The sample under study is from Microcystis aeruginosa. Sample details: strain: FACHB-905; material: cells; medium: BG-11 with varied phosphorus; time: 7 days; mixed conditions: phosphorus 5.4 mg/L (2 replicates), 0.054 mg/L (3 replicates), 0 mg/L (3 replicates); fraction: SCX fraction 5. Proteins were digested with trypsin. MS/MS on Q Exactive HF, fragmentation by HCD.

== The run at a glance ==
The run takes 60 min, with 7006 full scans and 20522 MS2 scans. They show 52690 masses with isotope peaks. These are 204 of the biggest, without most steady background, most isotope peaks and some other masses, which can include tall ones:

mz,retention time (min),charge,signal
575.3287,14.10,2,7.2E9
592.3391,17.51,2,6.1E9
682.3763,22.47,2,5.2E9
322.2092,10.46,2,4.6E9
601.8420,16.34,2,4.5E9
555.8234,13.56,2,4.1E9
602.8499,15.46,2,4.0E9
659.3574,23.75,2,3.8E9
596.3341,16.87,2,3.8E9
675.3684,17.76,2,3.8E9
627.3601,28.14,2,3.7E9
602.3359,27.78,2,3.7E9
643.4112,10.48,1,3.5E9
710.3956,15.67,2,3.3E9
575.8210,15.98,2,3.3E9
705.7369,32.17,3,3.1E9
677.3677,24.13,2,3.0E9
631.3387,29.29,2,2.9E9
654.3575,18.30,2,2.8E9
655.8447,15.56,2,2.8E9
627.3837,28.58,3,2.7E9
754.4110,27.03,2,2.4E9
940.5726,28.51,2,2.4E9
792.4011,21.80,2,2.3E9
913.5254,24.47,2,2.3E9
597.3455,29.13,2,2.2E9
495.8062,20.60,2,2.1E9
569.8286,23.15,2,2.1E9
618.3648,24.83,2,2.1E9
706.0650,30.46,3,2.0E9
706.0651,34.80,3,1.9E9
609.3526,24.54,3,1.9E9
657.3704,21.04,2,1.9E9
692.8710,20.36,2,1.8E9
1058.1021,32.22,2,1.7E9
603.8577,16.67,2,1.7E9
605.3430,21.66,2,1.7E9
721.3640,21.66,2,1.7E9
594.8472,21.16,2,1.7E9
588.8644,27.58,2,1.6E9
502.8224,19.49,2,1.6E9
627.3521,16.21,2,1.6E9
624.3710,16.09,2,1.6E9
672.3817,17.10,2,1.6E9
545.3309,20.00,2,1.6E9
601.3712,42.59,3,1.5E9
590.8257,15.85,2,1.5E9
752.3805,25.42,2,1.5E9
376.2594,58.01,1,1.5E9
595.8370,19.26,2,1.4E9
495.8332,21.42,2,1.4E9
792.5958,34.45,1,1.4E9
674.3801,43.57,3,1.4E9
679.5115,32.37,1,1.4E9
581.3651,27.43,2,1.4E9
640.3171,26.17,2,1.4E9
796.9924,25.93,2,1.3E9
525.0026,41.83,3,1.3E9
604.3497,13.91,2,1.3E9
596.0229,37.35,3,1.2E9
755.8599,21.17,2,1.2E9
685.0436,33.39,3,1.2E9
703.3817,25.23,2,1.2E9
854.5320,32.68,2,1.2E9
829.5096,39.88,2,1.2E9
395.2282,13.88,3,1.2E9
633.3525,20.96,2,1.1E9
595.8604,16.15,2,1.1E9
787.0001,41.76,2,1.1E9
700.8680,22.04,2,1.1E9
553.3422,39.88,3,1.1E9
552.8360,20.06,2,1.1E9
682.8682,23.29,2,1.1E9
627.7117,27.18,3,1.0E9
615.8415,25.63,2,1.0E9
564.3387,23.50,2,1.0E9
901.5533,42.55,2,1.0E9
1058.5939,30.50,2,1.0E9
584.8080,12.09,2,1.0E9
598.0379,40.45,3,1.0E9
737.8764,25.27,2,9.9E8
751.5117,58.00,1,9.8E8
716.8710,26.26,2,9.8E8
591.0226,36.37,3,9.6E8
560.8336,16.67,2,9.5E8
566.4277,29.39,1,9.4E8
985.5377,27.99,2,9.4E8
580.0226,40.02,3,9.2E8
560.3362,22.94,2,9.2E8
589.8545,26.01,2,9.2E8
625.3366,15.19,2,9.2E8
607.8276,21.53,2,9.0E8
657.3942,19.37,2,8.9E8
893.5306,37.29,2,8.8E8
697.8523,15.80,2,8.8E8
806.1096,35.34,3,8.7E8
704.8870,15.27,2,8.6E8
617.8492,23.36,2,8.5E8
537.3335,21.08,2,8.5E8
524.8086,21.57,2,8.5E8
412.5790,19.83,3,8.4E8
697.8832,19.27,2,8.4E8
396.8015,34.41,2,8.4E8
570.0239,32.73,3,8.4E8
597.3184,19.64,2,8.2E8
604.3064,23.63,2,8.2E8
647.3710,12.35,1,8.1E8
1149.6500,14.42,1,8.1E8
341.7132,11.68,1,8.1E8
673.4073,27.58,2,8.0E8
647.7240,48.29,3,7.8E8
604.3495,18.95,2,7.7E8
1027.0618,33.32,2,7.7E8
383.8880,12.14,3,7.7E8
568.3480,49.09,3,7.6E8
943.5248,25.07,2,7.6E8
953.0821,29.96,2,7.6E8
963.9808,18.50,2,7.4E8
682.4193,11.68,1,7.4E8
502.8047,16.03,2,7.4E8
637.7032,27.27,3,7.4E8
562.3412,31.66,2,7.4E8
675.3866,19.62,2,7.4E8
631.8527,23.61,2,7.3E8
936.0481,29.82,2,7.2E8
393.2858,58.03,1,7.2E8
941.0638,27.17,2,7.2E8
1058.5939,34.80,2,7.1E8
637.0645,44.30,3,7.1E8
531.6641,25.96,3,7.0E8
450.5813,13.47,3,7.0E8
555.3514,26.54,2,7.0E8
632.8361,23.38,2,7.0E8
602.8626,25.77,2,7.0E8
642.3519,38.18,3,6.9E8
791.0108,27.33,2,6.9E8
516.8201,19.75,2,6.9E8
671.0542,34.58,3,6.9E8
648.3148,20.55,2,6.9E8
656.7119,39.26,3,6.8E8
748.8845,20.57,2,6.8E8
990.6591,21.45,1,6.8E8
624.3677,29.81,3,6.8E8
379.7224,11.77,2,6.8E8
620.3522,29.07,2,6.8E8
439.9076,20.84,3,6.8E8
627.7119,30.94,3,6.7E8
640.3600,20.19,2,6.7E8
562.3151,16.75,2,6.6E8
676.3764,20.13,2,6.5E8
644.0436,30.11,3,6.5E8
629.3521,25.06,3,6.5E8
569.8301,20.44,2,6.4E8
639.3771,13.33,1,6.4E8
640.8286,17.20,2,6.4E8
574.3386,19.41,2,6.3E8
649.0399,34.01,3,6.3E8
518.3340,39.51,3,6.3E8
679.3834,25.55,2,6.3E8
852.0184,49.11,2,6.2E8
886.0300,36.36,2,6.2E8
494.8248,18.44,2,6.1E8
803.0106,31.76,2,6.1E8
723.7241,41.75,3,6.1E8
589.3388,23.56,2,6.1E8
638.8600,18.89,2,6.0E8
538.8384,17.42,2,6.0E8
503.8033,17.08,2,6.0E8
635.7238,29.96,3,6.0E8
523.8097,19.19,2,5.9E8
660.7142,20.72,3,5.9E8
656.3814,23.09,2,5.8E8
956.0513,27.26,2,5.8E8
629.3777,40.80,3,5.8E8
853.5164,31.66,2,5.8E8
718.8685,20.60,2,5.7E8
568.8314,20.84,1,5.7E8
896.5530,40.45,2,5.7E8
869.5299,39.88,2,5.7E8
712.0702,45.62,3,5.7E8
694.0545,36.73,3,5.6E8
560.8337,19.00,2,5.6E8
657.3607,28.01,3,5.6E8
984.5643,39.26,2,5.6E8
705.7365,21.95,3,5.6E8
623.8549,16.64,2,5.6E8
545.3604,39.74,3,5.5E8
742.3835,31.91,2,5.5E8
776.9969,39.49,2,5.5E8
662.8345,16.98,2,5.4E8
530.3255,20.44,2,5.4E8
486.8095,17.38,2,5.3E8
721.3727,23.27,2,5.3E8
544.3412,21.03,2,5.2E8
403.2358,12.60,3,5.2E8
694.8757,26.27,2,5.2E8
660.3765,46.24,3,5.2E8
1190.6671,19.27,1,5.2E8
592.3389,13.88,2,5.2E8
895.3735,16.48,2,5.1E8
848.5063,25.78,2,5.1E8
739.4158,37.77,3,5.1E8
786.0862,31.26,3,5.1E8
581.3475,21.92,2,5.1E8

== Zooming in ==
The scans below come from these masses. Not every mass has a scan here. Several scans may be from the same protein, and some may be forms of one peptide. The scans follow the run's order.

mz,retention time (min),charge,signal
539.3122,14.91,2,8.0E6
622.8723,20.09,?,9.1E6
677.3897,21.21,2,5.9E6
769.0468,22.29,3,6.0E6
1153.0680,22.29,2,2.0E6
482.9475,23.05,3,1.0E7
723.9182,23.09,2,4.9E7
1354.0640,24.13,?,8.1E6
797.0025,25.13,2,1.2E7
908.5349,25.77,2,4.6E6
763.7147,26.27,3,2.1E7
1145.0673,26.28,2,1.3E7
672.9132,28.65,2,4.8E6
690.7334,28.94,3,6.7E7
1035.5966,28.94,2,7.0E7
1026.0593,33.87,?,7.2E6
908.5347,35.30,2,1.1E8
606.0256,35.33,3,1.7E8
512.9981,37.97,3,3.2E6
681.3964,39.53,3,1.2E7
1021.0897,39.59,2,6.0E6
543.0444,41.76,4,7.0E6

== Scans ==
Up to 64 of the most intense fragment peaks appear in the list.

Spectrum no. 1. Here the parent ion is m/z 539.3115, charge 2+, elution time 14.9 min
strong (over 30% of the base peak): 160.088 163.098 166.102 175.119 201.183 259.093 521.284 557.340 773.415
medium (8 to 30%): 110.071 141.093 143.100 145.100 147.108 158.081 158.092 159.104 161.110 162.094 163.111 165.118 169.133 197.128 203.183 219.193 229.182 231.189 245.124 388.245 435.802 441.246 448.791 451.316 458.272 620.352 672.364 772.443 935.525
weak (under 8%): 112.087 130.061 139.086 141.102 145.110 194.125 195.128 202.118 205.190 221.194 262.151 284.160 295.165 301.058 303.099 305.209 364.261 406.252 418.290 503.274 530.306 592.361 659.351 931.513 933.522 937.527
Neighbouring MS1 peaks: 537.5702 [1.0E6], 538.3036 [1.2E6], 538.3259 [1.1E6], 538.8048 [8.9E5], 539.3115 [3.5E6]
ID: (itraq8)-TDVPVSR
Estimated probability: 98%
Also possible: -
Protein: Elongation factor 4 (lepA, B0JQT7)
Peaks accounted for:
557.340 → y5
175.119 → y1
521.284 → b2
458.272 → y4
620.352 → b3
441.246 → y4-17
158.092 → y1-17
245.124 → y2-17
672.364 → y6
530.306 → p-18^2
503.274 → b2-18
112.087 → immonium R-17
262.151 → y2
305.209 → tag ion
284.160 → int(PVS)
592.361 → a3
406.252 → b1

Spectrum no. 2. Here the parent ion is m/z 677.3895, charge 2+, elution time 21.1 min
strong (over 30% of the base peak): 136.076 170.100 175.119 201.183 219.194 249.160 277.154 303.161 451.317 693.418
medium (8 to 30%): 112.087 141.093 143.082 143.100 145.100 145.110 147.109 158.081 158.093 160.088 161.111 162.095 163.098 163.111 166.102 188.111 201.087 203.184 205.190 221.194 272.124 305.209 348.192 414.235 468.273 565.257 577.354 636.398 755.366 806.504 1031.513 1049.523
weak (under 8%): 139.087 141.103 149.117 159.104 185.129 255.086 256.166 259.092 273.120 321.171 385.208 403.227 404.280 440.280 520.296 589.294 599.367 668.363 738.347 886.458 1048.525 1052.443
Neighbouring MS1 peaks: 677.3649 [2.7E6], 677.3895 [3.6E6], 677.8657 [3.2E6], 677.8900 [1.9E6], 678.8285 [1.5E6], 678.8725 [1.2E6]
ID: YLAAELGGQK(itraq8)
Estimated probability: 99%
Also possible: -
Protein: Enoyl-[acyl-carrier-protein] reductase [NADH] (MAE_01820, B0JRF9)
Peaks accounted for:
136.076 → immonium Y
249.160 → a2
277.154 → b2
451.317 → y1
693.418 → y4
348.192 → b3
272.124 → int(AAE)
468.273 → y6^2
806.504 → y5
636.398 → y3
385.208 → int(LAAE)
256.166 → int(LAA)

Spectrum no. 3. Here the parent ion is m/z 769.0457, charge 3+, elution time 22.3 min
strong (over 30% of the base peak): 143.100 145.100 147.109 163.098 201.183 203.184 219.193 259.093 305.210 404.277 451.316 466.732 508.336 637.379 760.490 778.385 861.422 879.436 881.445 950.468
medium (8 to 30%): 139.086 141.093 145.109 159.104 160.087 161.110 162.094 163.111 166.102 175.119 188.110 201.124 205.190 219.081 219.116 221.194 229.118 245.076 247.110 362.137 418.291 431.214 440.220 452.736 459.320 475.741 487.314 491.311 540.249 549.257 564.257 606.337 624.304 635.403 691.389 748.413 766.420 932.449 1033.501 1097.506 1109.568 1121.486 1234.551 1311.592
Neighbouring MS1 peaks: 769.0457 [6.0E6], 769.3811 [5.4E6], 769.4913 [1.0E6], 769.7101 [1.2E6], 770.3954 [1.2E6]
ID: (itraq8)-VSDGDTAM(ox)VDIDEEGK(itraq8)
Estimated probability: 99%
Also possible: -
Protein: ATP-dependent Clp protease ATPase subunit (MAE_59550, B0JJ69)
Peaks accounted for:
508.336 → y2
404.277 → b1
950.468 → b7
451.316 → y1
881.445 → y5
778.385 → b5
305.210 → tag ion
861.422 → b6-18
637.379 → y3
879.436 → b6
1097.506 → b8
606.337 → b3
362.137 → int(M(ox)VD)
766.420 → y4
932.449 → b7-18
748.413 → y4-18
491.311 → b2
1311.592 → b10
1033.501 → b8-64

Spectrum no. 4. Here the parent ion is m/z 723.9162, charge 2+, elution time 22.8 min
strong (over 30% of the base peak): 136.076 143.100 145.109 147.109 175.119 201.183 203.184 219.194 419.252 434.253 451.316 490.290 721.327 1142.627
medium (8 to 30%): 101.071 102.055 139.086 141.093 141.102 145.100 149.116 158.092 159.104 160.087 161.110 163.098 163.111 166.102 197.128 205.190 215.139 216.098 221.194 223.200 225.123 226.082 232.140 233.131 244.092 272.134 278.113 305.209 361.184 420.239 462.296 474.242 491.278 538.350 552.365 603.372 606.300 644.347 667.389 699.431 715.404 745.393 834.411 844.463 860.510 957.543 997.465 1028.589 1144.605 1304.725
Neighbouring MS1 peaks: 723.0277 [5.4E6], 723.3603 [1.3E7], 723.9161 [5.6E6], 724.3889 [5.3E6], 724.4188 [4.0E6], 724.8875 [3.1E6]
ID: (itraq8)-NALVTGIANNR
Estimated probability: 99%
Also possible: -
Protein: Enoyl-[acyl-carrier-protein] reductase [NADH] (MAE_01820, B0JRF9)
Peaks accounted for:
419.252 → b1
175.119 → y1
490.290 → b2
844.463 → y8
603.372 → b3
745.393 → y7
1028.589 → y10
957.543 → y9
462.296 → a2
272.134 → y2-17
644.347 → y6
158.092 → y1-17
860.510 → b6
715.404 → p-17^2
474.242 → y4

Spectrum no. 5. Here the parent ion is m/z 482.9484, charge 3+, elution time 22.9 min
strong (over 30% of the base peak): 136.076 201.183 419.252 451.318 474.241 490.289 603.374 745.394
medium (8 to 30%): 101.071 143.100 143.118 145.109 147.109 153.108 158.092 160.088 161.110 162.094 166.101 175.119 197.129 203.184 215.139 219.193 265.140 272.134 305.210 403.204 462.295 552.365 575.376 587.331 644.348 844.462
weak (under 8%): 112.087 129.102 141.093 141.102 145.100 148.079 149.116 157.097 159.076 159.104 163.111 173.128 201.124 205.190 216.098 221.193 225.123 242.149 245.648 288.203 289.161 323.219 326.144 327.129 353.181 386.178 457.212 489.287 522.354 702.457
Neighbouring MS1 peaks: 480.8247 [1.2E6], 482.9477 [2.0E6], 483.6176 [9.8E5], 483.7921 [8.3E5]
The same neutral mass as scan 4, in a different charge state and at about the same time. The peaks in common include scan 4's b1, b2, b3, y1, y4, y6, y7 and y8.
ID: (itraq8)-NALVTGIANNR
Estimated probability: 99%
Also possible: -
Protein: Enoyl-[acyl-carrier-protein] reductase [NADH] (MAE_01820, B0JRF9)
Peaks accounted for:
490.289 → b2
419.252 → b1
603.374 → b3
745.394 → y7
474.241 → y4
175.119 → y1
644.348 → y6
462.295 → a2
305.210 → tag ion
844.462 → y8
587.331 → y5
403.204 → y3
272.134 → y2-17
158.092 → y1-17
575.376 → a3
201.124 → int(VT)
386.178 → y3-17
457.212 → y4-17
159.076 → int(TG)
173.128 → int(VT-28)
242.149 → int(GIA)
112.087 → immonium R-17
289.161 → y2

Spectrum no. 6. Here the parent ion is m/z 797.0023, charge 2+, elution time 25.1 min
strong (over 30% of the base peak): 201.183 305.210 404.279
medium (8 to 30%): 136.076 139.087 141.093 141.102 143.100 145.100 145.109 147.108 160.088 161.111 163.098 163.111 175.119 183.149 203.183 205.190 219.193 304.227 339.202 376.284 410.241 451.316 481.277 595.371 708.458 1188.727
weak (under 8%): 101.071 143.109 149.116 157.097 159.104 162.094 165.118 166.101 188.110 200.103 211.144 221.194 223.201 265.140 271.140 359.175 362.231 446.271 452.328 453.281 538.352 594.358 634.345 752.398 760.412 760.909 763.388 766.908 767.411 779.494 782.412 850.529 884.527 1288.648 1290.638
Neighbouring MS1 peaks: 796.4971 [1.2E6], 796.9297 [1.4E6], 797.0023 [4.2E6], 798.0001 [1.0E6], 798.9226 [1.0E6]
ID: (itraq8)-VPIQAAIGSK(itraq8) with an M+1 precursor
Estimated probability: 99%
Also possible: -
Protein: Elongation factor 4 (lepA, B0JQT7)
Peaks accounted for:
404.279 → b1
595.371 → y3
376.284 → a1
451.316 → y1
1188.727 → y9
339.202 → int(PIQ)
481.277 → int(PIQAA)
708.458 → y4
410.241 → int(PIQA)
538.352 → y2
779.494 → y5
850.529 → y6
594.358 → int(PIQAAI)
101.071 → immonium Q
271.140 → int(QAA)

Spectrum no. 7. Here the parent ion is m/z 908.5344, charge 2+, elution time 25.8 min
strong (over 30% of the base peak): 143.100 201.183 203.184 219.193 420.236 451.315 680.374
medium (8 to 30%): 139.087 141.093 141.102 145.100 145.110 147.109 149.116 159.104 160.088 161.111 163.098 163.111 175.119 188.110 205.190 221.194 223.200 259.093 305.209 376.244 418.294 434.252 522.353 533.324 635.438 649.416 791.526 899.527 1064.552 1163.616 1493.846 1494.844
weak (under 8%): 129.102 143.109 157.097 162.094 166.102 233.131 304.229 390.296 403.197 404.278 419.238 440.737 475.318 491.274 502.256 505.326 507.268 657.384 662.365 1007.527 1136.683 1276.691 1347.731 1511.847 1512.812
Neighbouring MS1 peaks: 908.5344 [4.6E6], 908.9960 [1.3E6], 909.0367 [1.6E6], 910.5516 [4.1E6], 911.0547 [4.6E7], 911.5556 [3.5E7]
ID: (itraq8)-DIETYVGVLAK(itraq8)
Estimated probability: 99%
Also possible: -
Protein: Dihydrolipoyl dehydrogenase (MAE_50450, B0JWY0)
Peaks accounted for:
420.236 → b1
451.315 → y1
305.209 → tag ion
533.324 → b2
899.527 → p-18^2
522.353 → y2
635.438 → y3
1064.552 → b7-18
1163.616 → b8-18
791.526 → y5
662.365 → b3
1007.527 → b6-18
1136.683 → y8-18
505.326 → a2
1347.731 → b10-18
1276.691 → b9-18

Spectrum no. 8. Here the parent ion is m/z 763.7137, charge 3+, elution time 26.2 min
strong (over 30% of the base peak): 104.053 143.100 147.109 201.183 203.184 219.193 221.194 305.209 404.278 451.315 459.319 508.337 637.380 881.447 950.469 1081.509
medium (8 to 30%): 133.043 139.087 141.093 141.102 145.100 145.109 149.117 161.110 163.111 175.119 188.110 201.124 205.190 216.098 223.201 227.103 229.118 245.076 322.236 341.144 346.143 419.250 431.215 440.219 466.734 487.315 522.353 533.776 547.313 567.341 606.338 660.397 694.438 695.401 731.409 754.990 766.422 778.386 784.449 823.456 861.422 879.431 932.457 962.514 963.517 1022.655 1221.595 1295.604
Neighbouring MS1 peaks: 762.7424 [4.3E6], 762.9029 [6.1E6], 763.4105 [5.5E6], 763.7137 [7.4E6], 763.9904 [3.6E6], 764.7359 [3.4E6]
Against scan 3, the neutral mass is about 16.00 Da lighter. Shared peaks include that scan's b5, b6, b7, y1, y2, y3, y4 and y5. Moved by the same mass: scan 3's b8 to 1081.509, b10 to 1295.604.
ID: (itraq8)-VSDGDTAMVDIDEEGK(itraq8)
Estimated probability: 99%
Also possible: -
Protein: ATP-dependent Clp protease ATPase subunit (MAE_59550, B0JJ69)
Peaks accounted for:
404.278 → b1
451.315 → y1
950.469 → b7
508.337 → y2
104.053 → immonium M
305.209 → tag ion
1081.509 → b8
637.380 → y3
881.447 → y5
778.386 → b5
879.431 → b6
606.338 → b3
861.422 → b6-18
766.422 → y4
932.457 → b7-18
346.143 → int(MVD)
1295.604 → b10

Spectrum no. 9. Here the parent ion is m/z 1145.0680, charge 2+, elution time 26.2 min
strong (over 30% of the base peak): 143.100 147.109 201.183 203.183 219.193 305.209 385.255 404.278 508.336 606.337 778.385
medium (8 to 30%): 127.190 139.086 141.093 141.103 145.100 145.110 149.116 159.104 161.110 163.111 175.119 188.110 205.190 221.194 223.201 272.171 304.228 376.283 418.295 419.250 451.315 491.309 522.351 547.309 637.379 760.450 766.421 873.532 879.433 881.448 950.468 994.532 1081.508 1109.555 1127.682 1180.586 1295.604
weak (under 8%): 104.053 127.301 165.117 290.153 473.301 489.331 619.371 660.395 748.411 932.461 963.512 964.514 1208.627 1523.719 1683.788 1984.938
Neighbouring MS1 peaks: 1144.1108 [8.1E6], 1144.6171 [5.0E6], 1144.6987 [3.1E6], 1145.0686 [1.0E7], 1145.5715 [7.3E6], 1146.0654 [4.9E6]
Same neutral mass as scan 8, in a different charge state and at about the same time. The peaks in common include scan 8's b7, b8, b10, y1, y2, y3, y4 and y5.
ID: (itraq8)-VSDGDTAMVDIDEEGK(itraq8)
Estimated probability: 99%
Also possible: -
Protein: ATP-dependent Clp protease ATPase subunit (MAE_59550, B0JJ69)
Peaks accounted for:
404.278 → b1
606.337 → b3
305.209 → tag ion
508.336 → y2
778.385 → b5
451.315 → y1
950.468 → b7
376.283 → a1
766.421 → y4
1081.508 → b8
1295.604 → b10
994.532 → y6
491.309 → b2
881.448 → y5
637.379 → y3
1109.555 → y7
1180.586 → b9
879.433 → b6
473.301 → b2-18
1523.719 → b12
748.411 → y4-18
1208.627 → y8
932.461 → b7-18
104.053 → immonium M
1683.788 → y13
619.371 → y3-18

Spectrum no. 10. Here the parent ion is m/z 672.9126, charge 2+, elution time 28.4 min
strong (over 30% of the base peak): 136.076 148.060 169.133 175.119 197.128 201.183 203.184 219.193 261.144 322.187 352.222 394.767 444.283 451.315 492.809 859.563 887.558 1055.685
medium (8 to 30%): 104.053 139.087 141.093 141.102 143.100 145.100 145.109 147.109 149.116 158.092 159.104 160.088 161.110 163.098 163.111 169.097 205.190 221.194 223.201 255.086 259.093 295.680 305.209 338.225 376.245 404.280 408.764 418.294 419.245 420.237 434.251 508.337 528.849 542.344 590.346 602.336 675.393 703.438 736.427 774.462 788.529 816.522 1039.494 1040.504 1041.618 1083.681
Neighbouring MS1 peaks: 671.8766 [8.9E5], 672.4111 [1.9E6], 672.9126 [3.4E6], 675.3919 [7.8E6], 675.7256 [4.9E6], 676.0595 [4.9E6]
ID: (itraq8)-RELIAPVIE with an M+1 precursor
Estimated probability: 99%
Also possible: -
Protein: ATP-dependent Clp protease ATPase subunit (MAE_59550, B0JJ69)
Peaks accounted for:
444.283 → b5^2
492.809 → b6^2
887.558 → b5
1055.685 → a7
261.144 → y2
148.060 → y1
859.563 → a5
408.764 → b4^2
816.522 → b4
305.209 → tag ion
542.344 → b7^2
703.438 → b3
1083.681 → b7
788.529 → a4

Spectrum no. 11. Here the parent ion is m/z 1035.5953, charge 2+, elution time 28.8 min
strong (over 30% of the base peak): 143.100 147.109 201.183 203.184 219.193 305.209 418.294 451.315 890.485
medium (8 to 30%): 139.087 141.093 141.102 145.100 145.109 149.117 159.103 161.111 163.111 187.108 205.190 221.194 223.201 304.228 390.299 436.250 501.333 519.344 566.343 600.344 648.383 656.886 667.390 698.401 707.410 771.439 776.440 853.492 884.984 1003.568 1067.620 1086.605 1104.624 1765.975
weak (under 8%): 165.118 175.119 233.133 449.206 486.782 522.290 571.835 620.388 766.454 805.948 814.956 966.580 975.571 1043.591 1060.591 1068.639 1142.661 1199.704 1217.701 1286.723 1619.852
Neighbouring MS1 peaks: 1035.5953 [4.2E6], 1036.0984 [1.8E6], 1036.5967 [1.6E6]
ID: (itraq8)-LTEQNITLSVTDK(itraq8)
Estimated probability: 99%
Also possible: -
Protein: ATP-dependent Clp protease ATPase subunit (MAE_59550, B0JJ69)
Peaks accounted for:
451.315 → y1
418.294 → b1
890.485 → b5
305.209 → tag ion
1003.568 → b6
648.383 → b3
776.440 → b4
667.390 → y3
853.492 → y5
390.299 → a1
519.344 → b2
501.333 → b2-18
566.343 → y2
1067.620 → y7
1086.605 → b7-18
1104.624 → b7
975.571 → a6
1199.704 → b8-18
766.454 → y4
966.580 → y6
1217.701 → b8
1286.723 → b9-18
1619.852 → b12
620.388 → a3

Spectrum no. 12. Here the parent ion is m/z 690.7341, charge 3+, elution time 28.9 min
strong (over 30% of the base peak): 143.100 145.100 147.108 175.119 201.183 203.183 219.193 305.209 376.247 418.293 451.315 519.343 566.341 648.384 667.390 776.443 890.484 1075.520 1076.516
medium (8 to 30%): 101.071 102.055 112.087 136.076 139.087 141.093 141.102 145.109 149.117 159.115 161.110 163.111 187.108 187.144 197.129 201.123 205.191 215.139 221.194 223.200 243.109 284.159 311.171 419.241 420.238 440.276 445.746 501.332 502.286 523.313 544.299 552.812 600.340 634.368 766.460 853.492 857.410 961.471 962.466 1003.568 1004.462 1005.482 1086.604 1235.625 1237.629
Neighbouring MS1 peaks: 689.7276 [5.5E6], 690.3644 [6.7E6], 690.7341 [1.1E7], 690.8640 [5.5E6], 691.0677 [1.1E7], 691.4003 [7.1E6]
Same neutral mass as scan 11, in a different charge state and at about the same time. Recurring here: scan 11's b4, b5, b6, y1, y2, y3, y4 and y5.
ID: (itraq8)-LTEQNITLSVTDK(itraq8)
Estimated probability: 99%
Also possible: -
Protein: ATP-dependent Clp protease ATPase subunit (MAE_59550, B0JJ69)
Peaks accounted for:
451.315 → y1
890.484 → b5
418.293 → b1
667.390 → y3
776.443 → b4
648.384 → b3
305.209 → tag ion
566.341 → y2
519.343 → b2
853.492 → y5
1003.568 → b6
1086.604 → b7-18
766.460 → y4
501.332 → b2-18
101.071 → immonium Q
102.055 → immonium E

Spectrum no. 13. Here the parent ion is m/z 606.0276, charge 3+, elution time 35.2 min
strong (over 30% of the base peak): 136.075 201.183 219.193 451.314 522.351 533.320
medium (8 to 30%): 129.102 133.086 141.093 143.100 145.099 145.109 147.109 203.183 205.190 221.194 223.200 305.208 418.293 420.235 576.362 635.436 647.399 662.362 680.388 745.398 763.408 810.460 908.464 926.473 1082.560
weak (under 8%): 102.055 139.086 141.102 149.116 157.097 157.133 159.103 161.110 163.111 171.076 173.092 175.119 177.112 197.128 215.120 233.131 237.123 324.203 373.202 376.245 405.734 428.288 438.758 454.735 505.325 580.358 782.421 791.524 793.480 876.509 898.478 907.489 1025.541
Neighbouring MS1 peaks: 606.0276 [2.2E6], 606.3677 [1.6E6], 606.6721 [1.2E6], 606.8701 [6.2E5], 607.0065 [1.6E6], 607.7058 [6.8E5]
Same neutral mass as scan 7, in a different charge state, but 9 min later. Recurring here: scan 7's b1, b2, b3, y1, y2, y3 and y5.
ID: (itraq8)-DIETYVGVLAK(itraq8)
Estimated probability: 99%
Also possible: -
Protein: Dihydrolipoyl dehydrogenase (MAE_50450, B0JWY0)
Peaks accounted for:
136.075 → immonium Y
451.314 → y1
522.351 → y2
533.320 → b2
420.235 → b1
745.398 → b4-18
635.436 → y3
763.408 → b4
662.362 → b3
926.473 → b5
305.208 → tag ion
1082.560 → b7
129.102 → int(VG-28)
908.464 → b5-18
791.524 → y5
102.055 → immonium E
157.097 → int(VG)
1025.541 → b6
898.478 → a5
505.325 → a2

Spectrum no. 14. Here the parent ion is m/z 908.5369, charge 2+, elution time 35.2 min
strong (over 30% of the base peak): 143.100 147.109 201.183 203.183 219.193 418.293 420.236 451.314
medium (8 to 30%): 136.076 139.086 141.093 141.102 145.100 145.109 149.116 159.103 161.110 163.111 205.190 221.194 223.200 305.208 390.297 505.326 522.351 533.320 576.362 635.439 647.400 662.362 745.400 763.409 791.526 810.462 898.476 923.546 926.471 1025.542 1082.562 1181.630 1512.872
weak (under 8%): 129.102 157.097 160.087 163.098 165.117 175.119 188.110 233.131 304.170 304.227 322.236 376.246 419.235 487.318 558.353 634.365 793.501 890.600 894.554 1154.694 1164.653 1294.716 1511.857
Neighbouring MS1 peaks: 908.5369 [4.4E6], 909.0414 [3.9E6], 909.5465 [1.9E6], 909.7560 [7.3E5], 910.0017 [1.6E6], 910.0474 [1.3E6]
Same neutral mass as scan 13, in a different charge state and at about the same time. The peaks in common include that scan's b4, b5, b6, b7, y1, y2, y3 and y5.
ID: (itraq8)-DIETYVGVLAK(itraq8)
Estimated probability: 99%
Also possible: -
Protein: Dihydrolipoyl dehydrogenase (MAE_50450, B0JWY0)
Peaks accounted for:
420.236 → b1
451.314 → y1
522.351 → y2
305.208 → tag ion
533.320 → b2
662.362 → b3
926.471 → b5
1082.562 → b7
635.439 → y3
763.409 → b4
1025.542 → b6
505.326 → a2
791.526 → y5
1181.630 → b8
745.400 → b4-18
136.076 → immonium Y
898.476 → a5
1294.716 → b9
890.600 → y6
1154.694 → y8
634.365 → a3

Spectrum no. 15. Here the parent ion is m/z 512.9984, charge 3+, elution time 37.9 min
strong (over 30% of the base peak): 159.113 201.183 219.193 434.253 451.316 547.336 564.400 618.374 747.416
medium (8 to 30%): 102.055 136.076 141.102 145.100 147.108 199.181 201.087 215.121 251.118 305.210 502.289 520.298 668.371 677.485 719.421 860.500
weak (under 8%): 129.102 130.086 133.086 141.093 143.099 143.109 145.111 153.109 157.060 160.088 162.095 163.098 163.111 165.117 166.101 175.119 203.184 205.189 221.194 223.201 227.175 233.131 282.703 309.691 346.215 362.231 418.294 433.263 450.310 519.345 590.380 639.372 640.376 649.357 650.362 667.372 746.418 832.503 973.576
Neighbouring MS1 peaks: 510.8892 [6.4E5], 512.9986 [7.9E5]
ID: (itraq8)-EIAEILLK(itraq8)
Estimated probability: 99%
Also possible: -
Protein: ATP-dependent Clp protease ATPase subunit (MAE_59550, B0JJ69)
Peaks accounted for:
747.416 → b4
451.316 → y1
434.253 → b1
564.400 → y2
618.374 → b3
547.336 → b2
860.500 → b5
102.055 → immonium E
199.181 → int(IL-28)
305.210 → tag ion
677.485 → y3
201.087 → int(AE)
719.421 → a4
519.345 → a2
282.703 → y2^2
973.576 → b6
832.503 → a5
227.175 → int(IL)
590.380 → a3

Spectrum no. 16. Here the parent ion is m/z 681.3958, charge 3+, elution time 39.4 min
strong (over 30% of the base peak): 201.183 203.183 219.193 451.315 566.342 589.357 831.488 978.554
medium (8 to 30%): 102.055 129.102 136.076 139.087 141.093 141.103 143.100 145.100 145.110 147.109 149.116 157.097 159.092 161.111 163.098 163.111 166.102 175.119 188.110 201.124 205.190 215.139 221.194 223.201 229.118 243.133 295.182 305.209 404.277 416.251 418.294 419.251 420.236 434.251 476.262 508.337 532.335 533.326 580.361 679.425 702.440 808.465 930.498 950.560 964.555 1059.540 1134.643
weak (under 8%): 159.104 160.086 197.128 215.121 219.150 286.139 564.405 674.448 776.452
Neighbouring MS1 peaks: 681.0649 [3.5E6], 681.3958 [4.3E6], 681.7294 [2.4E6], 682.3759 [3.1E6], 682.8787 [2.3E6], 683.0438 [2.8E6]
ID: (itraq8)-NLGLEFVGVELDK(itraq8) with an M+1 precursor
Estimated probability: 99%
Also possible: -
Protein: Dihydrolipoyl dehydrogenase (MAE_50450, B0JWY0)
Peaks accounted for:
451.315 → y1
831.488 → b5
566.342 → y2
589.357 → b3
978.554 → b6
702.440 → b4
419.251 → b1
102.055 → immonium E
305.209 → tag ion
679.425 → y3
1134.643 → b8
532.335 → b2
808.465 → y4
964.555 → y6
950.560 → a6
674.448 → a4
286.139 → int(GVE)

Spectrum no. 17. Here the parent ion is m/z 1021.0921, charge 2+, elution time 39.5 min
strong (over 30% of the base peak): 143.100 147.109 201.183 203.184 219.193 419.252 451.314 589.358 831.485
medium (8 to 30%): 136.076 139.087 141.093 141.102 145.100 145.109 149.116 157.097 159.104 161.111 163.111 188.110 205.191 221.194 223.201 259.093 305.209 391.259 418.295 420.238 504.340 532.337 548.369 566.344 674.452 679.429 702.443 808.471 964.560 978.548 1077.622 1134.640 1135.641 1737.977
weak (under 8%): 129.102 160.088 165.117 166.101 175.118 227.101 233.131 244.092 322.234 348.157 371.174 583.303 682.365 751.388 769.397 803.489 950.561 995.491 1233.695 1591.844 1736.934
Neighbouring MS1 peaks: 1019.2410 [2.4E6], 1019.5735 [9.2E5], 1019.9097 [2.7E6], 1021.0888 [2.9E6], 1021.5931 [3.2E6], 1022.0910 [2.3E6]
ID: (itraq8)-NLGLEFVGVELDK(itraq8)
Estimated probability: 99%
Also possible: -
Protein: Dihydrolipoyl dehydrogenase (MAE_50450, B0JWY0)
Peaks accounted for:
419.252 → b1
451.314 → y1
831.485 → b5
589.358 → b3
305.209 → tag ion
532.337 → b2
978.548 → b6
504.340 → a2
702.443 → b4
964.560 → y6
1077.622 → b7
1135.641 → b8+i
1134.640 → b8
566.344 → y2
674.452 → a4
679.429 → y3
808.471 → y4
391.259 → a1
950.561 → a6
803.489 → a5
1233.695 → b9

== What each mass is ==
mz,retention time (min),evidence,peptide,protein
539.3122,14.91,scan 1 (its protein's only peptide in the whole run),(itraq8)-TDVPVSR,lepA (rests on one peptide)
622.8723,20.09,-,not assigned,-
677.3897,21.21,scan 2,YLAAELGGQK(itraq8),Enoyl-[acyl-carrier-protein] reductase [NADH] (B0JRF9)
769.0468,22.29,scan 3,(itraq8)-VSDGDTAM(ox)VDIDEEGK(itraq8),ATP-dependent Clp protease ATPase subunit (B0JJ69)
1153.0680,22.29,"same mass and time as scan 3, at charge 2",(itraq8)-VSDGDTAM(ox)VDIDEEGK(itraq8),ATP-dependent Clp protease ATPase subunit (B0JJ69)
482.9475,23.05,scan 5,(itraq8)-NALVTGIANNR,Enoyl-[acyl-carrier-protein] reductase [NADH] (B0JRF9)
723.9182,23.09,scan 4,(itraq8)-NALVTGIANNR,Enoyl-[acyl-carrier-protein] reductase [NADH] (B0JRF9)
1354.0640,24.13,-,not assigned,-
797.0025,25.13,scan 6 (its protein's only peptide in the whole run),(itraq8)-VPIQAAIGSK(itraq8) with an M+1 precursor,lepA (rests on one peptide)
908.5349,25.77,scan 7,(itraq8)-DIETYVGVLAK(itraq8),Dihydrolipoyl dehydrogenase (B0JWY0)
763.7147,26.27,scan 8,(itraq8)-VSDGDTAMVDIDEEGK(itraq8),ATP-dependent Clp protease ATPase subunit (B0JJ69)
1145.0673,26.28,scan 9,(itraq8)-VSDGDTAMVDIDEEGK(itraq8),ATP-dependent Clp protease ATPase subunit (B0JJ69)
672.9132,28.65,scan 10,(itraq8)-RELIAPVIE with an M+1 precursor,ATP-dependent Clp protease ATPase subunit (B0JJ69)
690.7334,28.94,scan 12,(itraq8)-LTEQNITLSVTDK(itraq8),ATP-dependent Clp protease ATPase subunit (B0JJ69)
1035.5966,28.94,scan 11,(itraq8)-LTEQNITLSVTDK(itraq8),ATP-dependent Clp protease ATPase subunit (B0JJ69)
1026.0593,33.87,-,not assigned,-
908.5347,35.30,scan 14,(itraq8)-DIETYVGVLAK(itraq8),Dihydrolipoyl dehydrogenase (B0JWY0)
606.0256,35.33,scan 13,(itraq8)-DIETYVGVLAK(itraq8),Dihydrolipoyl dehydrogenase (B0JWY0)
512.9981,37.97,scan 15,(itraq8)-EIAEILLK(itraq8),ATP-dependent Clp protease ATPase subunit (B0JJ69)
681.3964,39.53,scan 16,(itraq8)-NLGLEFVGVELDK(itraq8) with an M+1 precursor,Dihydrolipoyl dehydrogenase (B0JWY0)
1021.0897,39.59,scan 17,(itraq8)-NLGLEFVGVELDK(itraq8),Dihydrolipoyl dehydrogenase (B0JWY0)
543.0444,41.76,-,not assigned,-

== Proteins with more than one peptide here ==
- Scans 1 and 6: 2 peptides of Elongation factor 4 (lepA, B0JQT7). These scans cover residues 2-8 and 532-541 of its 603 residues.
- Scans 2, 4 and 5: 2 peptides of Enoyl-[acyl-carrier-protein] reductase [NADH] (MAE_01820, B0JRF9). These scans cover residues 8-18 and 174-183 of its 258 residues.
- Scans 3, 8, 9, 10, 11, 12 and 15: 4 peptides of ATP-dependent Clp protease ATPase subunit (MAE_59550, B0JJ69). These scans cover residues 724-731, 737-749, 789-804 and 813-821 of its 821 residues.
- Scans 7, 13, 14, 16 and 17: 2 peptides of Dihydrolipoyl dehydrogenase (MAE_50450, B0JWY0). These scans cover residues 241-251 and 292-304 of its 485 residues.